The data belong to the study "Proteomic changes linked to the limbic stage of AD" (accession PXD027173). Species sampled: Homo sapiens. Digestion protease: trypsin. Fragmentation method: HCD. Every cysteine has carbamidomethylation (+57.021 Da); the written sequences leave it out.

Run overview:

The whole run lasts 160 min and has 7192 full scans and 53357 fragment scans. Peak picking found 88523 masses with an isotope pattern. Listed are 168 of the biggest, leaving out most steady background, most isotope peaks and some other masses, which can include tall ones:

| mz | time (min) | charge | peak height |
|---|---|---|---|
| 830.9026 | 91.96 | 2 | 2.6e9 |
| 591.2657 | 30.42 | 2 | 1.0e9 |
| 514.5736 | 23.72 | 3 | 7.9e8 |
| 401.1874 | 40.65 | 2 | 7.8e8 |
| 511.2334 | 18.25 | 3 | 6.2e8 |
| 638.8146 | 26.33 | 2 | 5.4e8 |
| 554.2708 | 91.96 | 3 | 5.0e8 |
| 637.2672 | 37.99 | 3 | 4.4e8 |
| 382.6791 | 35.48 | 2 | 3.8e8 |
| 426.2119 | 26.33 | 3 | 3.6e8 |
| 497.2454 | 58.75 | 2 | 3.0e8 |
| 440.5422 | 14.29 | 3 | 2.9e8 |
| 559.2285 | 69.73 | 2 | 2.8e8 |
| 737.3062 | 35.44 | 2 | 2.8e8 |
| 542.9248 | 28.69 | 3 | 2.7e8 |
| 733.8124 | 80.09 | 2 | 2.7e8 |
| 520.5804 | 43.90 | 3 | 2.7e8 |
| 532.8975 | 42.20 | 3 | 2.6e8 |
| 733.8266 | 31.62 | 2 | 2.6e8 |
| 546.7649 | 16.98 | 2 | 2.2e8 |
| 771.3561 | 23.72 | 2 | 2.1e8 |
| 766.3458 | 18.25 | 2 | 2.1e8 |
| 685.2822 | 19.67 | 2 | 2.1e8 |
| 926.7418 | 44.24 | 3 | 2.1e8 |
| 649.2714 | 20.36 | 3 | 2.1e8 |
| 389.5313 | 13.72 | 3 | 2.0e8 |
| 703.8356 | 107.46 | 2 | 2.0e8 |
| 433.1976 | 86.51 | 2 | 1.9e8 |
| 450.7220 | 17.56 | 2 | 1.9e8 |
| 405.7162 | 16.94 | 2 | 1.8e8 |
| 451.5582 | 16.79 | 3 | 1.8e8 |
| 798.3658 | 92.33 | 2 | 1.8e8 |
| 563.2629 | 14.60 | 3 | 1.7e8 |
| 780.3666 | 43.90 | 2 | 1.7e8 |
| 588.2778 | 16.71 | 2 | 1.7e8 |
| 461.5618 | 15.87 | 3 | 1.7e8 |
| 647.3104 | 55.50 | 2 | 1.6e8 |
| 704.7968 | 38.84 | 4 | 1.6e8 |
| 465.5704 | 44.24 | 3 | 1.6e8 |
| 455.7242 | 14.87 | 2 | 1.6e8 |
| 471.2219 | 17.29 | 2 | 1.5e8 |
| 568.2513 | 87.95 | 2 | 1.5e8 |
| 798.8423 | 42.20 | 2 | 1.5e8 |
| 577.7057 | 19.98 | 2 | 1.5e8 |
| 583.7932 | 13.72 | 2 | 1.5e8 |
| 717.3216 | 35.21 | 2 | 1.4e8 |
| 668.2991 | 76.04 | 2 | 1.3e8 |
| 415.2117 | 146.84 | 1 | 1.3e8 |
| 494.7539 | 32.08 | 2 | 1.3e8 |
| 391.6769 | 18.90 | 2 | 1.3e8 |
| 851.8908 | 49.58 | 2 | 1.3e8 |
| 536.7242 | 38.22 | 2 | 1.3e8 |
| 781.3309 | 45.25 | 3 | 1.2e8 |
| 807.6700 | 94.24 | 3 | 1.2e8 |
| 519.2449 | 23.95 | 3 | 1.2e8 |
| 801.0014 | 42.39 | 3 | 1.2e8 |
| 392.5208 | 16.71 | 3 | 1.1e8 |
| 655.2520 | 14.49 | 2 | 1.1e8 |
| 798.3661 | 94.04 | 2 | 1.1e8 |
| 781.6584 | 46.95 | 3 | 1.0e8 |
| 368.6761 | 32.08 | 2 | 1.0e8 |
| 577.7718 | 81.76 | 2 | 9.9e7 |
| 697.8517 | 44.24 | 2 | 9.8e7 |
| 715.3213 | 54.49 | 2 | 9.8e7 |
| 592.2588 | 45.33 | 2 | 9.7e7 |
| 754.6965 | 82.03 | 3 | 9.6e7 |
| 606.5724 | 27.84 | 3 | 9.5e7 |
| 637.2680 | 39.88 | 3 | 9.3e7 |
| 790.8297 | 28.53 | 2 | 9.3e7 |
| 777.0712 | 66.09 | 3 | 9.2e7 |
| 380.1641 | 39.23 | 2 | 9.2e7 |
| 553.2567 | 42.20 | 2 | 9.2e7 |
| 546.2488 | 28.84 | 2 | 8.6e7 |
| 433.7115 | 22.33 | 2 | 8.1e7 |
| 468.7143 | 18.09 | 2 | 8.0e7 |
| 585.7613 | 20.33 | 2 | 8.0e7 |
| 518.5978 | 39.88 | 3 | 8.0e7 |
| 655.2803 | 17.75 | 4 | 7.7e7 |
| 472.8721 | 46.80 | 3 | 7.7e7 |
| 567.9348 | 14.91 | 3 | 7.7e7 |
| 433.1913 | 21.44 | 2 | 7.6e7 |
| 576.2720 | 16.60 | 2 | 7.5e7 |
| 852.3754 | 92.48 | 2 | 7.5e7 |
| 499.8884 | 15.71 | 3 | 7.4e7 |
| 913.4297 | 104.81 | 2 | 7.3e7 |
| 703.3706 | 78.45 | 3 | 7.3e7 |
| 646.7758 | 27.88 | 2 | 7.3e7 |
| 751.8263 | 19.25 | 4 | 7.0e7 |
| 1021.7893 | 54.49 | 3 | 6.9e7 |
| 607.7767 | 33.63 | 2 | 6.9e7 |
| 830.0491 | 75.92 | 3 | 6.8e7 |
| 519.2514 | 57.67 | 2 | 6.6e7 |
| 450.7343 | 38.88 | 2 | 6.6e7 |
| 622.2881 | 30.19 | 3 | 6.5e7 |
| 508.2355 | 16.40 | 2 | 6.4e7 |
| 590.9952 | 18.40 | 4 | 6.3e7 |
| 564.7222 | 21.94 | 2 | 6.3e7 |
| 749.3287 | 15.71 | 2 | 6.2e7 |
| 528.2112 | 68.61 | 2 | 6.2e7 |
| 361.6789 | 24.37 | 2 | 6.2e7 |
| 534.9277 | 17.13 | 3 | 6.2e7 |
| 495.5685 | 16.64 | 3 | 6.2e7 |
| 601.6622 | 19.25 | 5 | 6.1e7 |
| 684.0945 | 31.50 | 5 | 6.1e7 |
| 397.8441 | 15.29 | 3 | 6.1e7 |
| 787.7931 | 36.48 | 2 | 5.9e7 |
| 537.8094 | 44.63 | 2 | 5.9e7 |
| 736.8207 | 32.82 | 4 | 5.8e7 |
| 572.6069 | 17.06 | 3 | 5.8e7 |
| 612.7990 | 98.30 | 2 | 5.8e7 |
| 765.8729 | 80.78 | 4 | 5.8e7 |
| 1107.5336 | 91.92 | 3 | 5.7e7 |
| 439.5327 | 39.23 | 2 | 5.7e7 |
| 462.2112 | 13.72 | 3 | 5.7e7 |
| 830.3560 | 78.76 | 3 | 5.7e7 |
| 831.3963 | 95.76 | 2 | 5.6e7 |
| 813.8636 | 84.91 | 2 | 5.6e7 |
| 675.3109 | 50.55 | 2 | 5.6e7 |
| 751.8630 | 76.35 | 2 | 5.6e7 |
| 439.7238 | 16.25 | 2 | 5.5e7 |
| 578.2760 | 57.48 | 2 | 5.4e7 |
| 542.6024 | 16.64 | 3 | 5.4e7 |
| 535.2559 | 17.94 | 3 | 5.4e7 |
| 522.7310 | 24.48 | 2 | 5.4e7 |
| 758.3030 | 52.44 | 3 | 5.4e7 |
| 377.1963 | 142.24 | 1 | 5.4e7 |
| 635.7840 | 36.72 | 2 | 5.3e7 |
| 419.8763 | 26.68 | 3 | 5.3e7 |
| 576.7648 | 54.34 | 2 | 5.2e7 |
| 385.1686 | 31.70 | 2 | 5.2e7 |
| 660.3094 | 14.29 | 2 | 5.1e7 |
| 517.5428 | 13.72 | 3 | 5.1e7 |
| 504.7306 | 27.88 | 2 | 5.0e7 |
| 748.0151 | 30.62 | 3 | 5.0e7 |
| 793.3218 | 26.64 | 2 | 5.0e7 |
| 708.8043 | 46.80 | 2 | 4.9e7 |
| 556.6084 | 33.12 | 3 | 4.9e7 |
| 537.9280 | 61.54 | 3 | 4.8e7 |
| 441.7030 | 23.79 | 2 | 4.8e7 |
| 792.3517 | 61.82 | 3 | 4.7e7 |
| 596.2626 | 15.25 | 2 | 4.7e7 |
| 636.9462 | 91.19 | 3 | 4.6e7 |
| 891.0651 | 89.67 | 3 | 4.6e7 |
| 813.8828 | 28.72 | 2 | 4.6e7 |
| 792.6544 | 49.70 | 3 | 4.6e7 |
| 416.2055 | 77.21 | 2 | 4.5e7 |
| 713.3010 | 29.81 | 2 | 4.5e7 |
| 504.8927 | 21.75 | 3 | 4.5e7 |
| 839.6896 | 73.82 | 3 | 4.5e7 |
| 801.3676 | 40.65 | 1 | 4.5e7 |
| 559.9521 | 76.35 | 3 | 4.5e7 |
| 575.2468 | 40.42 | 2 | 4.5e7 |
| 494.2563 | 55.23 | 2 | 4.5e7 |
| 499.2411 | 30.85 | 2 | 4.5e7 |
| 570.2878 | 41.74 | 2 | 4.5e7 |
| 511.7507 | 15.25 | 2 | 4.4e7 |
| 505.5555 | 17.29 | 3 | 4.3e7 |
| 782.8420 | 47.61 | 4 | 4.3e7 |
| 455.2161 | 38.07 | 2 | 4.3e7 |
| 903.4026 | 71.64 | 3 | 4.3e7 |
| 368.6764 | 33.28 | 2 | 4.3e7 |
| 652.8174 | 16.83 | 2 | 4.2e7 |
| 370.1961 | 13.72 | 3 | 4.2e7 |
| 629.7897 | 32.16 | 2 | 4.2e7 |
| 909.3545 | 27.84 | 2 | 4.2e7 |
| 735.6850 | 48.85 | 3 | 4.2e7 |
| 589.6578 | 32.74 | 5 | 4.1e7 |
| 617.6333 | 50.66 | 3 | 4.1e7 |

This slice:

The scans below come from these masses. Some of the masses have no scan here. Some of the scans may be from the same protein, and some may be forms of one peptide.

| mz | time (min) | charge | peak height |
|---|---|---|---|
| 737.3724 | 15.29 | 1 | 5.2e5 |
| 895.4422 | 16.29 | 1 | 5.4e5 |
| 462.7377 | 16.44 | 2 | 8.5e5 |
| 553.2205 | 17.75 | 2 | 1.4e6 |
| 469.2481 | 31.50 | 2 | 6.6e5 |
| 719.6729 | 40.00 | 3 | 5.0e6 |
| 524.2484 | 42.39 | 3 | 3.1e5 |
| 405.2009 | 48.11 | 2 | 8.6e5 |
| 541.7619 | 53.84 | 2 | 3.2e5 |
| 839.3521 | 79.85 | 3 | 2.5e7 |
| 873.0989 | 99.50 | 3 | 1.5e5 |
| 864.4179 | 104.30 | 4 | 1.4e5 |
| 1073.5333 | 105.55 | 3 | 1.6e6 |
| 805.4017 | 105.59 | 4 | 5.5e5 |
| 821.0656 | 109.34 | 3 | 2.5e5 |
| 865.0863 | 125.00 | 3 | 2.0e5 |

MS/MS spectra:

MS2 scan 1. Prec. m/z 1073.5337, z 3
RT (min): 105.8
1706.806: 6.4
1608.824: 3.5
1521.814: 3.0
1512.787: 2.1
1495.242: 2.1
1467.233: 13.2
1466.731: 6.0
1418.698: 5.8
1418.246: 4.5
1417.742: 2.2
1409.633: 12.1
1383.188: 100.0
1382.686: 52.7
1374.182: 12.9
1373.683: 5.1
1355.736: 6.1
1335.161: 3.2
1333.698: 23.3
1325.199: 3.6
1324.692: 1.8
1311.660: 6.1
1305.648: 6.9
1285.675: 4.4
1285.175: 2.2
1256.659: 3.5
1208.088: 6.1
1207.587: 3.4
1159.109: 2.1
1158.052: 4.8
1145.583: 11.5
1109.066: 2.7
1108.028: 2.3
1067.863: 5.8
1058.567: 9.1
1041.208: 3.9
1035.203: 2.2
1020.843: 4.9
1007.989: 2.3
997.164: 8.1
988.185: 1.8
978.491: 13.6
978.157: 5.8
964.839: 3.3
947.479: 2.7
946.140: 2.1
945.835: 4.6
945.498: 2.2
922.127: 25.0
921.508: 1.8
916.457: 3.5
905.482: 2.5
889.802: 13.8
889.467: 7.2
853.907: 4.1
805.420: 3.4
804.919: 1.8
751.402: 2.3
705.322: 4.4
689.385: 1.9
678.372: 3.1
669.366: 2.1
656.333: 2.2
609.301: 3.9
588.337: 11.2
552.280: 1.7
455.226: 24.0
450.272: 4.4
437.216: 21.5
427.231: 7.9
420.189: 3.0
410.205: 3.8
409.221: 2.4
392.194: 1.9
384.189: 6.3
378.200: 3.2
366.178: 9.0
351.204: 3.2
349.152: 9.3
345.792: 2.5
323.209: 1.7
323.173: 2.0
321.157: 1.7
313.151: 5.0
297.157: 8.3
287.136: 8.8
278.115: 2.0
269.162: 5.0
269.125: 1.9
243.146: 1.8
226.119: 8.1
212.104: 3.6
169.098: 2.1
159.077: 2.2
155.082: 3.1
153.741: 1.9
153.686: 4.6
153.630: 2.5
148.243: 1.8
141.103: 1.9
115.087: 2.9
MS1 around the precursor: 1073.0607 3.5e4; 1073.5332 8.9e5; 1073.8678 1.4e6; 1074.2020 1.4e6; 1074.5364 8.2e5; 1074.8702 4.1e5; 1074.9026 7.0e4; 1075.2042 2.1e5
Call: ASAGPAPGPVVTAEGLHPSLPS[Phospho]PTGNSTPLGSSK (90%)
Ions assigned: 141.103 = int(PA-CO), 155.082 = int(GP), 159.077 = b_2, 169.098 = int(PA), 212.104 = b_3-H2O, 226.119 = int(AGP), 269.125 = b_4-H2O, 287.136 = b_4, 297.157 = int(AGPA), 313.151 = int(SAGP), 323.173 = int(GPAP), 351.204 = int(PGPV), 366.178 = b_5-H2O, 378.200 = y_4, 384.189 = b_5, 427.231 = a_6, 437.216 = b_6-H2O, 450.272 = int(PGPVV), 455.226 = b_6, 552.280 = b_7, 588.337 = y_6, 609.301 = b_8, 656.333 = y_14-H3PO4++, 689.385 = y_7, 705.322 = y_14++, 804.919 = y_17-H3PO4++, 805.420 = b_10, 853.907 = y_17++, 905.482 = b_20++, 947.479 = y_10, 997.164 = y_31+++, 1020.843 = y_32+++, 1058.567 = b_13-H2O, 1067.863 = prec-NH3+++, 1109.066 = y_23-H3PO4++, 1145.583 = y_12, 1158.052 = y_23++, 1207.587 = y_24++, 1208.088 = y_24++ isotope, 1256.659 = y_26-H3PO4++, 1285.175 = y_27-H3PO4++, 1285.675 = y_27-H3PO4++ isotope, 1305.648 = y_26++, 1311.660 = y_14-H3PO4, 1333.698 = y_28-H3PO4++, 1373.683 = y_28-H2O++, 1374.182 = y_28-NH3++, 1382.686 = y_28++, 1383.188 = y_28++ isotope, 1409.633 = y_14, 1417.742 = y_30-H3PO4++, 1418.246 = y_30-H3PO4++ isotope, 1466.731 = y_30++, 1467.233 = y_30++ isotope, 1495.242 = y_31++, 1512.787 = b_17, 1608.824 = y_17-H3PO4, 1706.806 = y_17

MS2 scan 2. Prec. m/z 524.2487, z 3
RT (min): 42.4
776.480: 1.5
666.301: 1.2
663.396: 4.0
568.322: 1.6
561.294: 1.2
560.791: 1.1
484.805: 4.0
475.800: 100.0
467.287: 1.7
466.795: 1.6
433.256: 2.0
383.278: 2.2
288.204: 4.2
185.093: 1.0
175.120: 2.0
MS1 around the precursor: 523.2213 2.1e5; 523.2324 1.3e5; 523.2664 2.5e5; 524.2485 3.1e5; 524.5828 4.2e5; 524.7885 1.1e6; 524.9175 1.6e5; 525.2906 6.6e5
Call: unknown

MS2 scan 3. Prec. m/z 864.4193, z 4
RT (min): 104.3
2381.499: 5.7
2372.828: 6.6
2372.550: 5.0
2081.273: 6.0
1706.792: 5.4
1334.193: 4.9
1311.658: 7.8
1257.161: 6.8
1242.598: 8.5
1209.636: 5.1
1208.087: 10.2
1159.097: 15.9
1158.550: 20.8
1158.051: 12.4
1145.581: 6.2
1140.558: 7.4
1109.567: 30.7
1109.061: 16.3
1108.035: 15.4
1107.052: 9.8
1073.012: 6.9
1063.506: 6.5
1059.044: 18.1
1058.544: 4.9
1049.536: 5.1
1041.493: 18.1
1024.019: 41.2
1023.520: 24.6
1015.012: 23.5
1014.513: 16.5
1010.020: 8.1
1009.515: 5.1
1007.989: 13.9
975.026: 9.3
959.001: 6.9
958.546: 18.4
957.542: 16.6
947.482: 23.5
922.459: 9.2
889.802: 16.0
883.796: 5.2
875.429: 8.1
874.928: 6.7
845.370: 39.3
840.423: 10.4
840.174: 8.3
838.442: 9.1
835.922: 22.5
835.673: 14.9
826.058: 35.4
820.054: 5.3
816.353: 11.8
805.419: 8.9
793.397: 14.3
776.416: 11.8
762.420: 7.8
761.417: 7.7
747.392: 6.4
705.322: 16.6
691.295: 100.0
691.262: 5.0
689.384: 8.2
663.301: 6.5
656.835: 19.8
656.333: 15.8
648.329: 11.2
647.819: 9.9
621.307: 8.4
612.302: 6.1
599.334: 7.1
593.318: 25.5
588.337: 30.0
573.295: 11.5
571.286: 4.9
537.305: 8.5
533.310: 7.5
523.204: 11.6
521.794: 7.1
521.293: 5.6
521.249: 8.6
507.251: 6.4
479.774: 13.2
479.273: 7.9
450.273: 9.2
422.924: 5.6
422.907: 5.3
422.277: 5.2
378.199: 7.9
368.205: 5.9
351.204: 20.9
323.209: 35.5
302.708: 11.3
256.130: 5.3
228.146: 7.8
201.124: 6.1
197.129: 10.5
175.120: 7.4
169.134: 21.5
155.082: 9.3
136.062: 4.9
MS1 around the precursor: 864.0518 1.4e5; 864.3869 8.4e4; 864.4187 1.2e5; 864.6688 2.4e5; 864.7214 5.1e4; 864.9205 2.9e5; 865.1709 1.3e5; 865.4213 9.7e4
Relative to scan 1, this peptide measures about 236.07 Da heavier. Shared peaks include that scan's y_4, y_6, y_7, y_10, y_12, y_14++, y_17 and y_23++. Shifted by that mass, divided by the ion's charge: that scan's b_4 to 523.204 (b_5 here), b_6 to 691.295 (b_7 here), b_8 to 845.370 (b_9 here), b_10 to 1041.493 (b_11 here), b_20++ to 1023.520 (b_21++ here).
Call: RAS[Phospho]AGPAPGPVVTAEGLHPSLPS[Phospho]PTGNSTPLGSSK (98%)
Ions assigned: 155.082 = int(GP), 169.134 = int(PV-CO), 197.129 = int(PV), 201.124 = int(VT), 228.146 = b_2, 256.130 = int(PTG), 351.204 = int(PGPV), 368.205 = b_4-H3PO4, 378.199 = y_4, 450.273 = int(PGPVV), 521.249 = b_11++, 521.794 = b_12-H3PO4++, 523.204 = b_5, 573.295 = y_12++, 588.337 = y_6, 593.318 = b_7-H3PO4, 612.302 = b_13-H2O++, 621.307 = b_13++, 647.819 = b_14-H2O++, 656.333 = y_14-H3PO4++, 656.835 = y_14-H3PO4++ isotope, 663.301 = a_7, 689.384 = y_7, 691.295 = b_7, 705.322 = y_14++, 747.392 = b_9-H3PO4, 776.416 = y_8, 845.370 = b_9, 874.928 = b_18++, 875.429 = b_18++ isotope, 947.482 = y_10, 1014.513 = b_21-H2O++, 1015.012 = b_21-H2O++ isotope, 1023.520 = b_21++, 1024.019 = b_21++ isotope, 1041.493 = b_11, 1058.544 = y_22-H3PO4++, 1109.061 = y_23-H3PO4++, 1109.567 = y_23-H3PO4++ isotope, 1140.558 = b_12, 1145.581 = y_12, 1158.051 = y_23++, 1158.550 = y_23++ isotope, 1311.658 = y_14-H3PO4, 1706.792 = y_17

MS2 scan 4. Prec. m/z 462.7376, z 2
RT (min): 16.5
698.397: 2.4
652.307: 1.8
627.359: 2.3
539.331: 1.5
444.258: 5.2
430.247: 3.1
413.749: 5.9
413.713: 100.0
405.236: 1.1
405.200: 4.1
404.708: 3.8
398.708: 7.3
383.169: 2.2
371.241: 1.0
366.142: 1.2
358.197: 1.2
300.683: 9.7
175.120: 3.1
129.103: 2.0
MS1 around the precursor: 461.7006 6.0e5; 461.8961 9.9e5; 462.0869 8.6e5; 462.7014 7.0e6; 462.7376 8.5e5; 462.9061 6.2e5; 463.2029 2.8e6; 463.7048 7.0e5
Call: KAS[Phospho]AAQLR (90%)
Ions assigned: 175.120 = y_1, 413.749 = prec-H3PO4++, 627.359 = y_6-H3PO4, 698.397 = y_7-H3PO4

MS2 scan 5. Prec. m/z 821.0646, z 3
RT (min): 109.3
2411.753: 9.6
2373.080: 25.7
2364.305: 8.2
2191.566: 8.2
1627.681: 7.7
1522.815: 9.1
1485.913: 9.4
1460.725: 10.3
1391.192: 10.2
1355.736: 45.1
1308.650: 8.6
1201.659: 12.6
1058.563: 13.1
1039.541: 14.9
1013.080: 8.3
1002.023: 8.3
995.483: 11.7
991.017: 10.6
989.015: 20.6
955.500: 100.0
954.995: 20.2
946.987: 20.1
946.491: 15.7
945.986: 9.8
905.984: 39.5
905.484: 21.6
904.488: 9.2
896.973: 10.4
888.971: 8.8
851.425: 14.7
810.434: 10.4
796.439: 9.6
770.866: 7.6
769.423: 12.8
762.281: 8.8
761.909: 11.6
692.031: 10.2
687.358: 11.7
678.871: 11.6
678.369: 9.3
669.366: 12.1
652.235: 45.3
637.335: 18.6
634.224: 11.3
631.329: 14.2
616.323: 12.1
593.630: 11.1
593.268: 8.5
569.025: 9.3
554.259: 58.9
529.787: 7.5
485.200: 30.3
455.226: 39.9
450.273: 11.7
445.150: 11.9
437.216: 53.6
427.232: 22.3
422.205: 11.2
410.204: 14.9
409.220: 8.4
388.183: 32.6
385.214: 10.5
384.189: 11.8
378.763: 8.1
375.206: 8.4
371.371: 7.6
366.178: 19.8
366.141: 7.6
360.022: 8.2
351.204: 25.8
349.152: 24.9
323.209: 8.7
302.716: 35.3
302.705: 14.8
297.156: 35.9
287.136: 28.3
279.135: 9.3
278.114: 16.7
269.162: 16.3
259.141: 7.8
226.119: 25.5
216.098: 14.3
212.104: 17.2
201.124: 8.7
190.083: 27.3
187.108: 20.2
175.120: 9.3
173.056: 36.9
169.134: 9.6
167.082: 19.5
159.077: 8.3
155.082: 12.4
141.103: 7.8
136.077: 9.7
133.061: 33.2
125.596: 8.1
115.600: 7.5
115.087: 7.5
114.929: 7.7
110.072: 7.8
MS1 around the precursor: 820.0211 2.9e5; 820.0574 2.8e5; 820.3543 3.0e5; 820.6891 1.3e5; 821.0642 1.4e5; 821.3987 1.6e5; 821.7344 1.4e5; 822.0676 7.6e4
Relative to scan 1, the neutral mass is about 757.41 Da lighter. Recurring here: that scan's b_2, b_4, b_5, b_6 and b_20++. Moved by the same mass: that scan's y_12 to 388.183 (y_4 here), y_14 to 652.235 (y_6 here).
Call: ASAGPAPGPVVTAEGLHPSLPS[Phospho]PTGN (90%)
Ions assigned: 110.072 = immonium H, 133.061 = y_1, 159.077 = b_2, 173.056 = y_2-NH3, 190.083 = y_2, 212.104 = b_3-H2O, 216.098 = int(SAG), 226.119 = int(AGP), 259.141 = a_4, 287.136 = b_4, 297.156 = int(AGPA), 351.204 = int(PGPV), 366.178 = b_5-H2O, 384.189 = b_5, 388.183 = y_4, 427.232 = a_6, 437.216 = b_6-H2O, 450.273 = int(PGPVV), 455.226 = b_6, 554.259 = y_6-H3PO4, 634.224 = y_6-H2O, 652.235 = y_6, 851.425 = y_9-H3PO4, 904.488 = b_11, 905.484 = b_20++, 905.984 = b_20++ isotope, 954.995 = y_20-H3PO4++, 1058.563 = b_13-H2O

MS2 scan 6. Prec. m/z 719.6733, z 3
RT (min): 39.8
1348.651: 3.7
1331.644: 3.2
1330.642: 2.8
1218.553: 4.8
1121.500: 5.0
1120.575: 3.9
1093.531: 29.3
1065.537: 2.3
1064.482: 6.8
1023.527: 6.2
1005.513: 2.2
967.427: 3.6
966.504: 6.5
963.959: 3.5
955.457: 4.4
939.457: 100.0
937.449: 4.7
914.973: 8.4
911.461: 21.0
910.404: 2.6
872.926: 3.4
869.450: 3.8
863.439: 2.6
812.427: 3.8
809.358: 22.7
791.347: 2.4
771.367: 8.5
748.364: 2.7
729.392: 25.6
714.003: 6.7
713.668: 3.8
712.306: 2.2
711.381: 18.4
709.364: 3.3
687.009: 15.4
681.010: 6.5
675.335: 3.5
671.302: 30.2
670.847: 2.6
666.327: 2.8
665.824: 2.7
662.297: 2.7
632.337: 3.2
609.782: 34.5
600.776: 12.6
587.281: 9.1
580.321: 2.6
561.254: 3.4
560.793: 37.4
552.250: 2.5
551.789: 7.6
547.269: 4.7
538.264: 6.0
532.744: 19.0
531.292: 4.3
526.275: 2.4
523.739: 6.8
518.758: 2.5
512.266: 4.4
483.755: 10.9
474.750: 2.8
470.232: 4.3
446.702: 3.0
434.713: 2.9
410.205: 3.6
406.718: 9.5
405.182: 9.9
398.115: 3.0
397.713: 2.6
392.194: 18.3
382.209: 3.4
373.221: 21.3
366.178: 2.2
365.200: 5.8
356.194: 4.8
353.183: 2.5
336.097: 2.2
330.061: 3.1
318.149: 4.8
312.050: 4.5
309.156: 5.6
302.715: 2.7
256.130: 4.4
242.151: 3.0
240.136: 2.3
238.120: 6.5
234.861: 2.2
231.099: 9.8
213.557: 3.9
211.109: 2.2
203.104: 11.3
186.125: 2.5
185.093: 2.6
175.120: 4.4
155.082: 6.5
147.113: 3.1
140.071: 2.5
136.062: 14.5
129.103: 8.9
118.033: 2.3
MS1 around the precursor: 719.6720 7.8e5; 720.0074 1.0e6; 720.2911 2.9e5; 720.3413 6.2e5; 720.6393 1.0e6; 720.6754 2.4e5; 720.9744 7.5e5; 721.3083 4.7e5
Call: TEEARPSPAPGPGTPT[Phospho]GTPTR (55%); alternatively TEEARPSPAPGPGT[Phospho]PTGTPTR (20%); alternatively TEEARPSPAPGPGTPTGT[Phospho]PTR (20%)
The fragments leave the site open.
Ions assigned under the best match: 155.082 = int(PG), 175.120 = y_1, 185.093 = int(PS), 203.104 = a_2, 231.099 = b_2, 238.120 = int(SPA-H2O), 256.130 = int(SPA), 309.156 = int(PGPG), 336.097 = int(PT[Phospho]G), 353.183 = int(PSPA), 356.194 = y_3-NH3, 373.221 = y_3, 405.182 = y_7++, 406.718 = y_8-H3PO4++, 410.205 = int(PGPGT), 434.713 = b_8++, 446.702 = y_8-H2O++, 470.232 = b_9++, 483.755 = y_10-H3PO4++, 512.266 = y_11-H3PO4++, 518.758 = b_10++, 523.739 = y_10-H2O++, 531.292 = y_5, 532.744 = y_10++, 538.264 = b_11-H2O++, 547.269 = b_11++, 552.250 = y_11-H2O++, 560.793 = y_12-H3PO4++, 561.254 = y_11++, 587.281 = b_5, 600.776 = y_12-H2O++, 609.782 = y_12++, 665.824 = b_14-H2O++, 666.327 = b_6-H2O, 687.009 = prec-H3PO4+++, 711.381 = y_7-H3PO4, 712.306 = y_6, 713.668 = prec-H2O+++, 714.003 = prec-NH3+++, 771.367 = b_7, 791.347 = y_7-H2O, 809.358 = y_7, 812.427 = y_8-H3PO4, 869.450 = y_9-H3PO4, 910.404 = y_8, 911.461 = a_9, 914.973 = y_19-H3PO4++, 939.457 = b_9, 963.959 = y_19++, 966.504 = y_10-H3PO4, 967.427 = y_9, 1023.527 = y_11-H3PO4, 1064.482 = y_10, 1065.537 = a_11, 1093.531 = b_11, 1120.575 = y_12-H3PO4, 1121.500 = y_11, 1218.553 = y_12, 1330.642 = b_14-H2O, 1331.644 = b_14-H2O isotope, 1348.651 = b_14

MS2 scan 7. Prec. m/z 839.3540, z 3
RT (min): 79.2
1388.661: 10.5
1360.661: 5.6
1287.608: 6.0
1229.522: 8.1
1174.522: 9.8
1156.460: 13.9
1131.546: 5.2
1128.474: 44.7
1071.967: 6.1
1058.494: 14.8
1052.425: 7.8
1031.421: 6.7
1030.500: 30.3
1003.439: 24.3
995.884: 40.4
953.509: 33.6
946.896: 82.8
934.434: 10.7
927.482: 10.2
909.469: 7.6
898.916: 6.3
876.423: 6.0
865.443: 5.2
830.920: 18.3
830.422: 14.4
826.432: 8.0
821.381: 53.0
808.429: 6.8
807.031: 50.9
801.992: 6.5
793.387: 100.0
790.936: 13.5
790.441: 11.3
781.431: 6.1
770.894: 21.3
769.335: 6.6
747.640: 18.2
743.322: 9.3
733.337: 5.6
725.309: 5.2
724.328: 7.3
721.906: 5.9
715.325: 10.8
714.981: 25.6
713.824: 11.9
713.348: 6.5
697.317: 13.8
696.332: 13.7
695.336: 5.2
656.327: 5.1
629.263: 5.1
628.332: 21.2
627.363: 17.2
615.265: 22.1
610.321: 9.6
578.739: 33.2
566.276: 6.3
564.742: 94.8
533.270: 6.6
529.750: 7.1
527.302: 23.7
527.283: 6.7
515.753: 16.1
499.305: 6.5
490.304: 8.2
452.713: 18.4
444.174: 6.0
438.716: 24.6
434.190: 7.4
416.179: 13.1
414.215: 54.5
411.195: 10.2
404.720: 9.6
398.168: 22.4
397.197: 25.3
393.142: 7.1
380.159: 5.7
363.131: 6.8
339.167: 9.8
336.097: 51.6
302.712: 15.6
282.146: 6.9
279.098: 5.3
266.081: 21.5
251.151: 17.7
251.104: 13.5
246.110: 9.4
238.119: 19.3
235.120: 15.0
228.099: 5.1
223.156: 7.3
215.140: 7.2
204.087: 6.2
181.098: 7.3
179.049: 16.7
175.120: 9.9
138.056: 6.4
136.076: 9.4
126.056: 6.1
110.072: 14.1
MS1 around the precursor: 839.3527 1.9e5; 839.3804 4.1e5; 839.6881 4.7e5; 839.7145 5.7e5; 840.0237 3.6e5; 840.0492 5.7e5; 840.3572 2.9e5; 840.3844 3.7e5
Call: unassigned

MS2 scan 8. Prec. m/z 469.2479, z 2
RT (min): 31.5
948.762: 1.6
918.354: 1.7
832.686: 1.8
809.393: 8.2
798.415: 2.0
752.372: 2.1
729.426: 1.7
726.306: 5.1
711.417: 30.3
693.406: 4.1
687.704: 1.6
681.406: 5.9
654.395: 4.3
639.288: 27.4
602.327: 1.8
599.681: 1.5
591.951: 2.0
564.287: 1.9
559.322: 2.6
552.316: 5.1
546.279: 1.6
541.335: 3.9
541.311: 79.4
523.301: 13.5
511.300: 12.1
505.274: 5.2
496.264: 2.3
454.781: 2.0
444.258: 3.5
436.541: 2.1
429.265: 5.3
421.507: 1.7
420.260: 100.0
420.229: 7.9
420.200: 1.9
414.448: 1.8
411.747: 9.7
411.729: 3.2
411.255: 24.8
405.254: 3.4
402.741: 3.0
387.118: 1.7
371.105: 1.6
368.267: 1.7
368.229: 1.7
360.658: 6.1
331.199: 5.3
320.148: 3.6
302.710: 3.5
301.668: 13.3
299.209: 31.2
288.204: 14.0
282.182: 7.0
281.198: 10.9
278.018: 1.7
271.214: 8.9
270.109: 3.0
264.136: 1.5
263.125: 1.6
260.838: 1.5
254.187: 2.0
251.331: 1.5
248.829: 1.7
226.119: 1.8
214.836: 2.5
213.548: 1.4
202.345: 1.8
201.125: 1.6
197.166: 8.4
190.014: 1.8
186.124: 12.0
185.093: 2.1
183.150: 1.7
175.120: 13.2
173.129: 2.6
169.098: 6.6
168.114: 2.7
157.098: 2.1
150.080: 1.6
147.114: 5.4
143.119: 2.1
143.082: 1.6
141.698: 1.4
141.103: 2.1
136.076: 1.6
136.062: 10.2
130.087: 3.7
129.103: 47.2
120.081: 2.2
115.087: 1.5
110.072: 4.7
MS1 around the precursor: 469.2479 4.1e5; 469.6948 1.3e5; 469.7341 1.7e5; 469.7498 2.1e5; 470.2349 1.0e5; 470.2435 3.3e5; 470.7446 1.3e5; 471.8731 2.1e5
Call: KGIPSS[Phospho]LR (80%); alternatively KGIPS[Phospho]SLR (20%)
The fragments leave the site open.
Ions assigned under the best match: 157.098 = int(PS-CO), 168.114 = b_2-H2O, 169.098 = b_2-NH3, 175.120 = y_1, 185.093 = int(PS), 186.124 = b_2, 271.214 = a_3, 281.198 = b_3-H2O, 282.182 = b_3-NH3, 288.204 = y_2, 299.209 = b_3, 320.148 = y_5++, 420.260 = prec-H3PO4++, 444.258 = y_4-H3PO4, 541.311 = y_5-H3PO4, 552.316 = b_6-H3PO4, 639.288 = y_5, 654.395 = y_6-H3PO4, 711.417 = y_7-H3PO4, 752.372 = y_6, 809.393 = y_7

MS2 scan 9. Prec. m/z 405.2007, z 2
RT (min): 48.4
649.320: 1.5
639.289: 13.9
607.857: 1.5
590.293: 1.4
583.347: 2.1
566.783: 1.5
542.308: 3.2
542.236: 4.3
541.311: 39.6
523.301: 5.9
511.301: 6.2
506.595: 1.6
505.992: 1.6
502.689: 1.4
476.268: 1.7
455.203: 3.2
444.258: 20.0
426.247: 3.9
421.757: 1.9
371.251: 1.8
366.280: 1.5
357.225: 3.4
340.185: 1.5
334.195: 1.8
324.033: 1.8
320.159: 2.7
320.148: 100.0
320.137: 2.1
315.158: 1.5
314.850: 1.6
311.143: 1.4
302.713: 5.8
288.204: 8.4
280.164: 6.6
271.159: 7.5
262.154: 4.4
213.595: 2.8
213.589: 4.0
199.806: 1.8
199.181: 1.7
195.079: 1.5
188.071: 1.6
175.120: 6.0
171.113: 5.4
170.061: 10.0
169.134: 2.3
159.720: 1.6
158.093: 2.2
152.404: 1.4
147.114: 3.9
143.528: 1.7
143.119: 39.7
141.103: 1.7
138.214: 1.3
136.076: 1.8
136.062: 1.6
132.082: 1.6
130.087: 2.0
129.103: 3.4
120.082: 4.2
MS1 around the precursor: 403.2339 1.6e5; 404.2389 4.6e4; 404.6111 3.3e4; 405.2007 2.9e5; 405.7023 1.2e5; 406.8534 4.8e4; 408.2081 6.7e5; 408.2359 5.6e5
Call: GIPSS[Phospho]LR (90%); alternatively GIPS[Phospho]SLR (5%)
The fragments leave the site open.
Ions assigned under the best match: 143.119 = a_2, 158.093 = y_1-NH3, 171.113 = b_2, 175.120 = y_1, 271.159 = y_5-H3PO4++, 288.204 = y_2, 311.143 = y_5-H2O++, 320.148 = y_5++, 357.225 = y_3-H3PO4, 444.258 = y_4-H3PO4, 455.203 = y_3, 541.311 = y_5-H3PO4, 542.236 = y_4, 639.289 = y_5

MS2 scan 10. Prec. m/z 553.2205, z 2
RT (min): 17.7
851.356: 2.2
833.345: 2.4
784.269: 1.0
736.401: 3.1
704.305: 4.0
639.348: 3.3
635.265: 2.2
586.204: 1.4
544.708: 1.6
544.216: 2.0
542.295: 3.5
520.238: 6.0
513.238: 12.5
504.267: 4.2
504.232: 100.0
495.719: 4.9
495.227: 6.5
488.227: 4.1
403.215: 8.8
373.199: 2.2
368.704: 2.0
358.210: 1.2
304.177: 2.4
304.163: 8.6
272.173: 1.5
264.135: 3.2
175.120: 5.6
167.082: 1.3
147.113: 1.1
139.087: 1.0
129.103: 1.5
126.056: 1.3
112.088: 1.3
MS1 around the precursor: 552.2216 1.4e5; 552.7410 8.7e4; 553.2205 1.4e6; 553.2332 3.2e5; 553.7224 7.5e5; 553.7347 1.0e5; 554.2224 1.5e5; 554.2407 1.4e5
Call: RFS[Phospho]DSEER (99%)
Ions assigned: 112.088 = immonium R-NH3, 175.120 = y_1, 304.163 = y_2, 304.177 = b_2, 373.199 = b_3-H3PO4, 488.227 = b_4-H3PO4, 504.232 = prec-H3PO4++, 520.238 = y_4, 544.216 = prec-H2O++, 544.708 = prec-NH3++, 586.204 = b_4, 635.265 = y_5, 704.305 = b_6-H3PO4, 784.269 = b_6-H2O, 833.345 = b_7-H3PO4, 851.356 = y_7-H3PO4

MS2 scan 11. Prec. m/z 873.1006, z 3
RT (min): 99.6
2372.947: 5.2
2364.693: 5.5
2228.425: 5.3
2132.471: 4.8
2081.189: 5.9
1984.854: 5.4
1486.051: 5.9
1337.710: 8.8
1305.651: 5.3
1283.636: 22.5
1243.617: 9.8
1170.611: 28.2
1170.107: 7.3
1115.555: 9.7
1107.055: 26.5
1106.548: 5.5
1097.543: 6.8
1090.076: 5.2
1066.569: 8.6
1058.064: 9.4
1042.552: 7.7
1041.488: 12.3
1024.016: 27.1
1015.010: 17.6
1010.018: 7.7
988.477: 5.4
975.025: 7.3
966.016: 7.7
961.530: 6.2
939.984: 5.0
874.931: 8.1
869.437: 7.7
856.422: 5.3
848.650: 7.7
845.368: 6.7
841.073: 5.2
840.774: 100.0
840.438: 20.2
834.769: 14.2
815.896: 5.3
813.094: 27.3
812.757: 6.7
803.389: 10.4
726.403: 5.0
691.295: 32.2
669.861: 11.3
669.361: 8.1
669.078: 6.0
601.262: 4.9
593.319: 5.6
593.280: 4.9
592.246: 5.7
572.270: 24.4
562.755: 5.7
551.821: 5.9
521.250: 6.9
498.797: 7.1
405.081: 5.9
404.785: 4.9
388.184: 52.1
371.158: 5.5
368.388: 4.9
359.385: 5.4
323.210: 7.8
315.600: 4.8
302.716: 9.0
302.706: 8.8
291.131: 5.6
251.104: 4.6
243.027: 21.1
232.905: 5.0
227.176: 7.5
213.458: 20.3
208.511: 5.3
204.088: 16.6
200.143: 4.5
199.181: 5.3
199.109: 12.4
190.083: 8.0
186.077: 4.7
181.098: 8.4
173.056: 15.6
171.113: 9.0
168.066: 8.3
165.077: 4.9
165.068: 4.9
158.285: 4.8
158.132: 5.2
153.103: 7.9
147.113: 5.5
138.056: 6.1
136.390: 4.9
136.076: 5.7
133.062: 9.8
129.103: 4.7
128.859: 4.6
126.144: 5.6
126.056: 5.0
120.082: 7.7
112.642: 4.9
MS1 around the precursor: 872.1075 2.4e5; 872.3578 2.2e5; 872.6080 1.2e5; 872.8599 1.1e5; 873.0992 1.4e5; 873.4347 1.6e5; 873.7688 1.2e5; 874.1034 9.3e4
Compared with scan 5, this peptide measures about 156.11 Da heavier. The peaks in common include scan 5's y_1, y_2 and y_4.
Call: RAS[Phospho]AGPAPGPVVTAEGLHPSLPSPTGN (90%)
Ions assigned: 133.062 = y_1, 173.056 = y_2-NH3, 190.083 = y_2, 291.131 = y_3, 371.158 = y_4-NH3, 388.184 = y_4, 521.250 = b_11++, 572.270 = y_6, 593.319 = b_7-H3PO4, 691.295 = b_7, 840.438 = prec-H3PO4+++, 845.368 = b_9, 869.437 = y_9, 874.931 = b_18++, 988.477 = y_10-H2O, 1015.010 = b_21-NH3++, 1041.488 = b_11, 1066.569 = b_23-H3PO4++, 1106.548 = b_23-H2O++, 1107.055 = b_23-NH3++, 1115.555 = b_23++, 1305.651 = y_13

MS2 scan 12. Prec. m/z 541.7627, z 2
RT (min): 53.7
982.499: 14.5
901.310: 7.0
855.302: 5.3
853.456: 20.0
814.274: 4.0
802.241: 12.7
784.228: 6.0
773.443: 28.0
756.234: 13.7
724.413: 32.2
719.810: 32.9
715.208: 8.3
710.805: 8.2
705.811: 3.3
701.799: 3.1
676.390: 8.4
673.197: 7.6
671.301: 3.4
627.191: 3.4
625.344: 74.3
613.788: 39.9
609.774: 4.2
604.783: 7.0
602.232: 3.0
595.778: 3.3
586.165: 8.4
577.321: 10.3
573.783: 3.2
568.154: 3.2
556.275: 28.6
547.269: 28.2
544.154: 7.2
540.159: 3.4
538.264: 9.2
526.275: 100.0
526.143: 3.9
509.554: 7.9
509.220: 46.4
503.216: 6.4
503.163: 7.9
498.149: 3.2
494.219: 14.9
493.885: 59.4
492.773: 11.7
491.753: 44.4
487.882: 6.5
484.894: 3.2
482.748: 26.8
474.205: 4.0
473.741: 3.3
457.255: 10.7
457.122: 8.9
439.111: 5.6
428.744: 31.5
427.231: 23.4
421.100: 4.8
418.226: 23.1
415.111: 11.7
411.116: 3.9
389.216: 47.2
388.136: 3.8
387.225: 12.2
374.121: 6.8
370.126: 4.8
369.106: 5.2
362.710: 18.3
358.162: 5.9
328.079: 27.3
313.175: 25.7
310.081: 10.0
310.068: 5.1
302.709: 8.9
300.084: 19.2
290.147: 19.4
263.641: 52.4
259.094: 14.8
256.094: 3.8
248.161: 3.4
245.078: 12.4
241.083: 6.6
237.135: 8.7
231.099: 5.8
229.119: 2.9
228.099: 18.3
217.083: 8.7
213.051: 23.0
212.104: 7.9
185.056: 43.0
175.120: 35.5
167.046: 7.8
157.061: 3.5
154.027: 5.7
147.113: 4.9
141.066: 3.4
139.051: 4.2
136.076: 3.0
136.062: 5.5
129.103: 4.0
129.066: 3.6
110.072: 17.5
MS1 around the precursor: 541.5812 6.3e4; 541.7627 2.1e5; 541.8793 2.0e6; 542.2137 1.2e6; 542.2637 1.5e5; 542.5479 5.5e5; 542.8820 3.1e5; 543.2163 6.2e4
Call: AGT[Phospho]PVSELTK (90%)
Ions assigned: 129.066 = b_2, 129.103 = y_1-H2O, 147.113 = y_1, 212.104 = b_3-H3PO4, 248.161 = y_2, 310.081 = b_3, 387.225 = y_7++, 428.744 = y_8-H3PO4++, 457.255 = y_9-H3PO4++, 492.773 = prec-H3PO4++, 577.321 = y_5, 676.390 = y_6, 773.443 = y_7

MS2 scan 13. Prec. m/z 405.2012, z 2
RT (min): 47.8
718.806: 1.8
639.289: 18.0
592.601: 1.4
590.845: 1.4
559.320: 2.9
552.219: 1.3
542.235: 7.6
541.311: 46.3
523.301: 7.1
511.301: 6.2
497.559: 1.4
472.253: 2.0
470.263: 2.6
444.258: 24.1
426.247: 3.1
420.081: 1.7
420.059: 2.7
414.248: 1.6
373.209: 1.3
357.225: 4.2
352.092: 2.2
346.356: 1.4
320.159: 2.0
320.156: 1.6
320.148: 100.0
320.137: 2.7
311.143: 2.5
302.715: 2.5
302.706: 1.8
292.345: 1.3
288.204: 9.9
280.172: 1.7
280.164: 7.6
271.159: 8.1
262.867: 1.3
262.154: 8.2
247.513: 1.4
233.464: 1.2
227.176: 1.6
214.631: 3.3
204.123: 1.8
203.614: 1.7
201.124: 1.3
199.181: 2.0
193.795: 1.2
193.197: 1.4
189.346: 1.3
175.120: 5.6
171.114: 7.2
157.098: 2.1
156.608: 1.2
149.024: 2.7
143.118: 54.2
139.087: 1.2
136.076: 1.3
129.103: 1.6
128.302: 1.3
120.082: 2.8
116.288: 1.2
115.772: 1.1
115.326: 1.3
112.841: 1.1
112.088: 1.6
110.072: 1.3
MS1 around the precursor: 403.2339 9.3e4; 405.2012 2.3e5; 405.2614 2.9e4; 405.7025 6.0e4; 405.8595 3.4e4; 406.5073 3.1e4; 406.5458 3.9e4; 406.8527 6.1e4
Same precursor as scan 9. Shared peaks include that scan's b_2, y_1, y_2, y_4, y_5 and y_5++.
Call: GIPSS[Phospho]LR (75%); alternatively GIPS[Phospho]SLR (15%)
The fragments leave the site open.
Ions assigned under the best match: 112.088 = immonium R-NH3, 143.118 = a_2, 171.114 = b_2, 175.120 = y_1, 271.159 = y_5-H3PO4++, 288.204 = y_2, 311.143 = y_5-H2O++, 320.148 = y_5++, 352.092 = int(PSS[Phospho]), 357.225 = y_3-H3PO4, 444.258 = y_4-H3PO4, 541.311 = y_5-H3PO4, 542.235 = y_4, 639.289 = y_5

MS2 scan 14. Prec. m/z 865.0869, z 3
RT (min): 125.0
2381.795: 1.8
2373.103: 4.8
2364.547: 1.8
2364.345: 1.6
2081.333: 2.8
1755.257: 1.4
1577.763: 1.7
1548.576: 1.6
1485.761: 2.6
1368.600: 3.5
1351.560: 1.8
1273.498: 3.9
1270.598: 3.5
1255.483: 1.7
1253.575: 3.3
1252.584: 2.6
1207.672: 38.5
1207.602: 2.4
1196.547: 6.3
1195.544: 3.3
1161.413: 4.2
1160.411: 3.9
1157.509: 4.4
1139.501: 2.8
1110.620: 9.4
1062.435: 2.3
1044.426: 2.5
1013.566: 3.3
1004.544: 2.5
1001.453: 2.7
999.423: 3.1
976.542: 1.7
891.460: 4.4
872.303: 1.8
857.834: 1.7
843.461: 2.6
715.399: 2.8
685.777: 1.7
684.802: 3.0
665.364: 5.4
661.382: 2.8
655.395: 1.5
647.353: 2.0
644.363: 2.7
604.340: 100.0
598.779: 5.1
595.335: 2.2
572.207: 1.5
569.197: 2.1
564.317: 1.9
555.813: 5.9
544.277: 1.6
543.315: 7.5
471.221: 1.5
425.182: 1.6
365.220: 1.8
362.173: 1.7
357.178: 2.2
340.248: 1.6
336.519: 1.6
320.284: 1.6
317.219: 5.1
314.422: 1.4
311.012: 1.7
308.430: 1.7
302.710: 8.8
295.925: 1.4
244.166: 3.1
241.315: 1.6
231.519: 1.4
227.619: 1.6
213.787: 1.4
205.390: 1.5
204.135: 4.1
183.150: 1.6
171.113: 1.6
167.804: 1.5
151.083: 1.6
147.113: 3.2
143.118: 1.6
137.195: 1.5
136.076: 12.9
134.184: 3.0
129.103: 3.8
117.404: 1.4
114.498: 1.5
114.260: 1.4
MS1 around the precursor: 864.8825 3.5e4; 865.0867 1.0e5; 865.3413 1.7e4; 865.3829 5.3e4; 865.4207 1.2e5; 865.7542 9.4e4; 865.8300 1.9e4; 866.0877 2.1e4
Call: S[Phospho]SSLNSTDSGSGLLPPGLQATPELGK (50%); alternatively SSS[Phospho]LNSTDSGSGLLPPGLQATPELGK (25%); alternatively SS[Phospho]SLNSTDSGSGLLPPGLQATPELGK (20%)
The fragments leave the site open.
Ions assigned under the best match: 129.103 = y_1-H2O, 143.118 = int(GL-CO), 147.113 = y_1, 171.113 = int(GL), 204.135 = y_2, 317.219 = y_3, 357.178 = b_4-H3PO4, 365.220 = int(LPPG), 471.221 = b_5-H3PO4, 543.315 = y_5, 555.813 = y_11++, 564.317 = int(PPGLQA), 569.197 = b_5, 595.335 = y_12-H2O++, 604.340 = y_12++, 644.363 = y_6, 715.399 = y_7, 843.461 = y_8, 872.303 = b_8, 1013.566 = y_10, 1062.435 = b_12-H3PO4, 1110.620 = y_11, 1160.411 = b_12, 1161.413 = b_12 isotope, 1207.672 = y_12, 1255.483 = b_13-H2O, 1273.498 = b_13, 2373.103 = b_24-NH3

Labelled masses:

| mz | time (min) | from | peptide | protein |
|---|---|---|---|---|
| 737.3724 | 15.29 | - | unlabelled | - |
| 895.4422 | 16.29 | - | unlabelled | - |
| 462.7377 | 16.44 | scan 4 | KAS[Phospho]AAQLR | UBE2M |
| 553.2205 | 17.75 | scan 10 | RFS[Phospho]DSEER | N4BP1 |
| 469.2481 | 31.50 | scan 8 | KGIPSS[Phospho]LR (site uncertain) | TBC1D10B |
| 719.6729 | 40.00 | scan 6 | TEEARPSPAPGPGTPT[Phospho]GTPTR (site uncertain) | TBC1D10B |
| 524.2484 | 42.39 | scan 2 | unlabelled | - |
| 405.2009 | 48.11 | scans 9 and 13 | GIPSS[Phospho]LR (site uncertain) | TBC1D10B |
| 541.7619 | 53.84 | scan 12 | AGT[Phospho]PVSELTK | N4BP1 |
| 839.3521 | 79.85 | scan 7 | unlabelled | - |
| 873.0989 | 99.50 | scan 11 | RAS[Phospho]AGPAPGPVVTAEGLHPSLPSPTGN | TBC1D10B |
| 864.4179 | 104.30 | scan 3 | RAS[Phospho]AGPAPGPVVTAEGLHPSLPS[Phospho]PTGNSTPLGSSK | TBC1D10B |
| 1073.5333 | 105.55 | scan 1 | ASAGPAPGPVVTAEGLHPSLPS[Phospho]PTGNSTPLGSSK | TBC1D10B |
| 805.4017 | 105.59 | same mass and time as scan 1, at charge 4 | ASAGPAPGPVVTAEGLHPSLPS[Phospho]PTGNSTPLGSSK | TBC1D10B |
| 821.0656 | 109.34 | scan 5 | ASAGPAPGPVVTAEGLHPSLPS[Phospho]PTGN | TBC1D10B |
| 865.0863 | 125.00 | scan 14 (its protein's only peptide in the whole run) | S[Phospho]SSLNSTDSGSGLLPPGLQATPELGK (site uncertain) | TECPR2 (rests on one peptide) |

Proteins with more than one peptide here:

- Scans 1, 3, 5, 6, 8, 9, 11 and 13: 7 peptides of TBC1 domain family member 10B (TBC1D10B, Q4KMP7). These scans cover residues 135-155, 359-366 and 685-719 of its 808 residues.
- Scans 10 and 12: 2 peptides of NEDD4-binding protein 1 (N4BP1, O75113). These scans cover residues 240-249 and 286-293 of its 896 residues.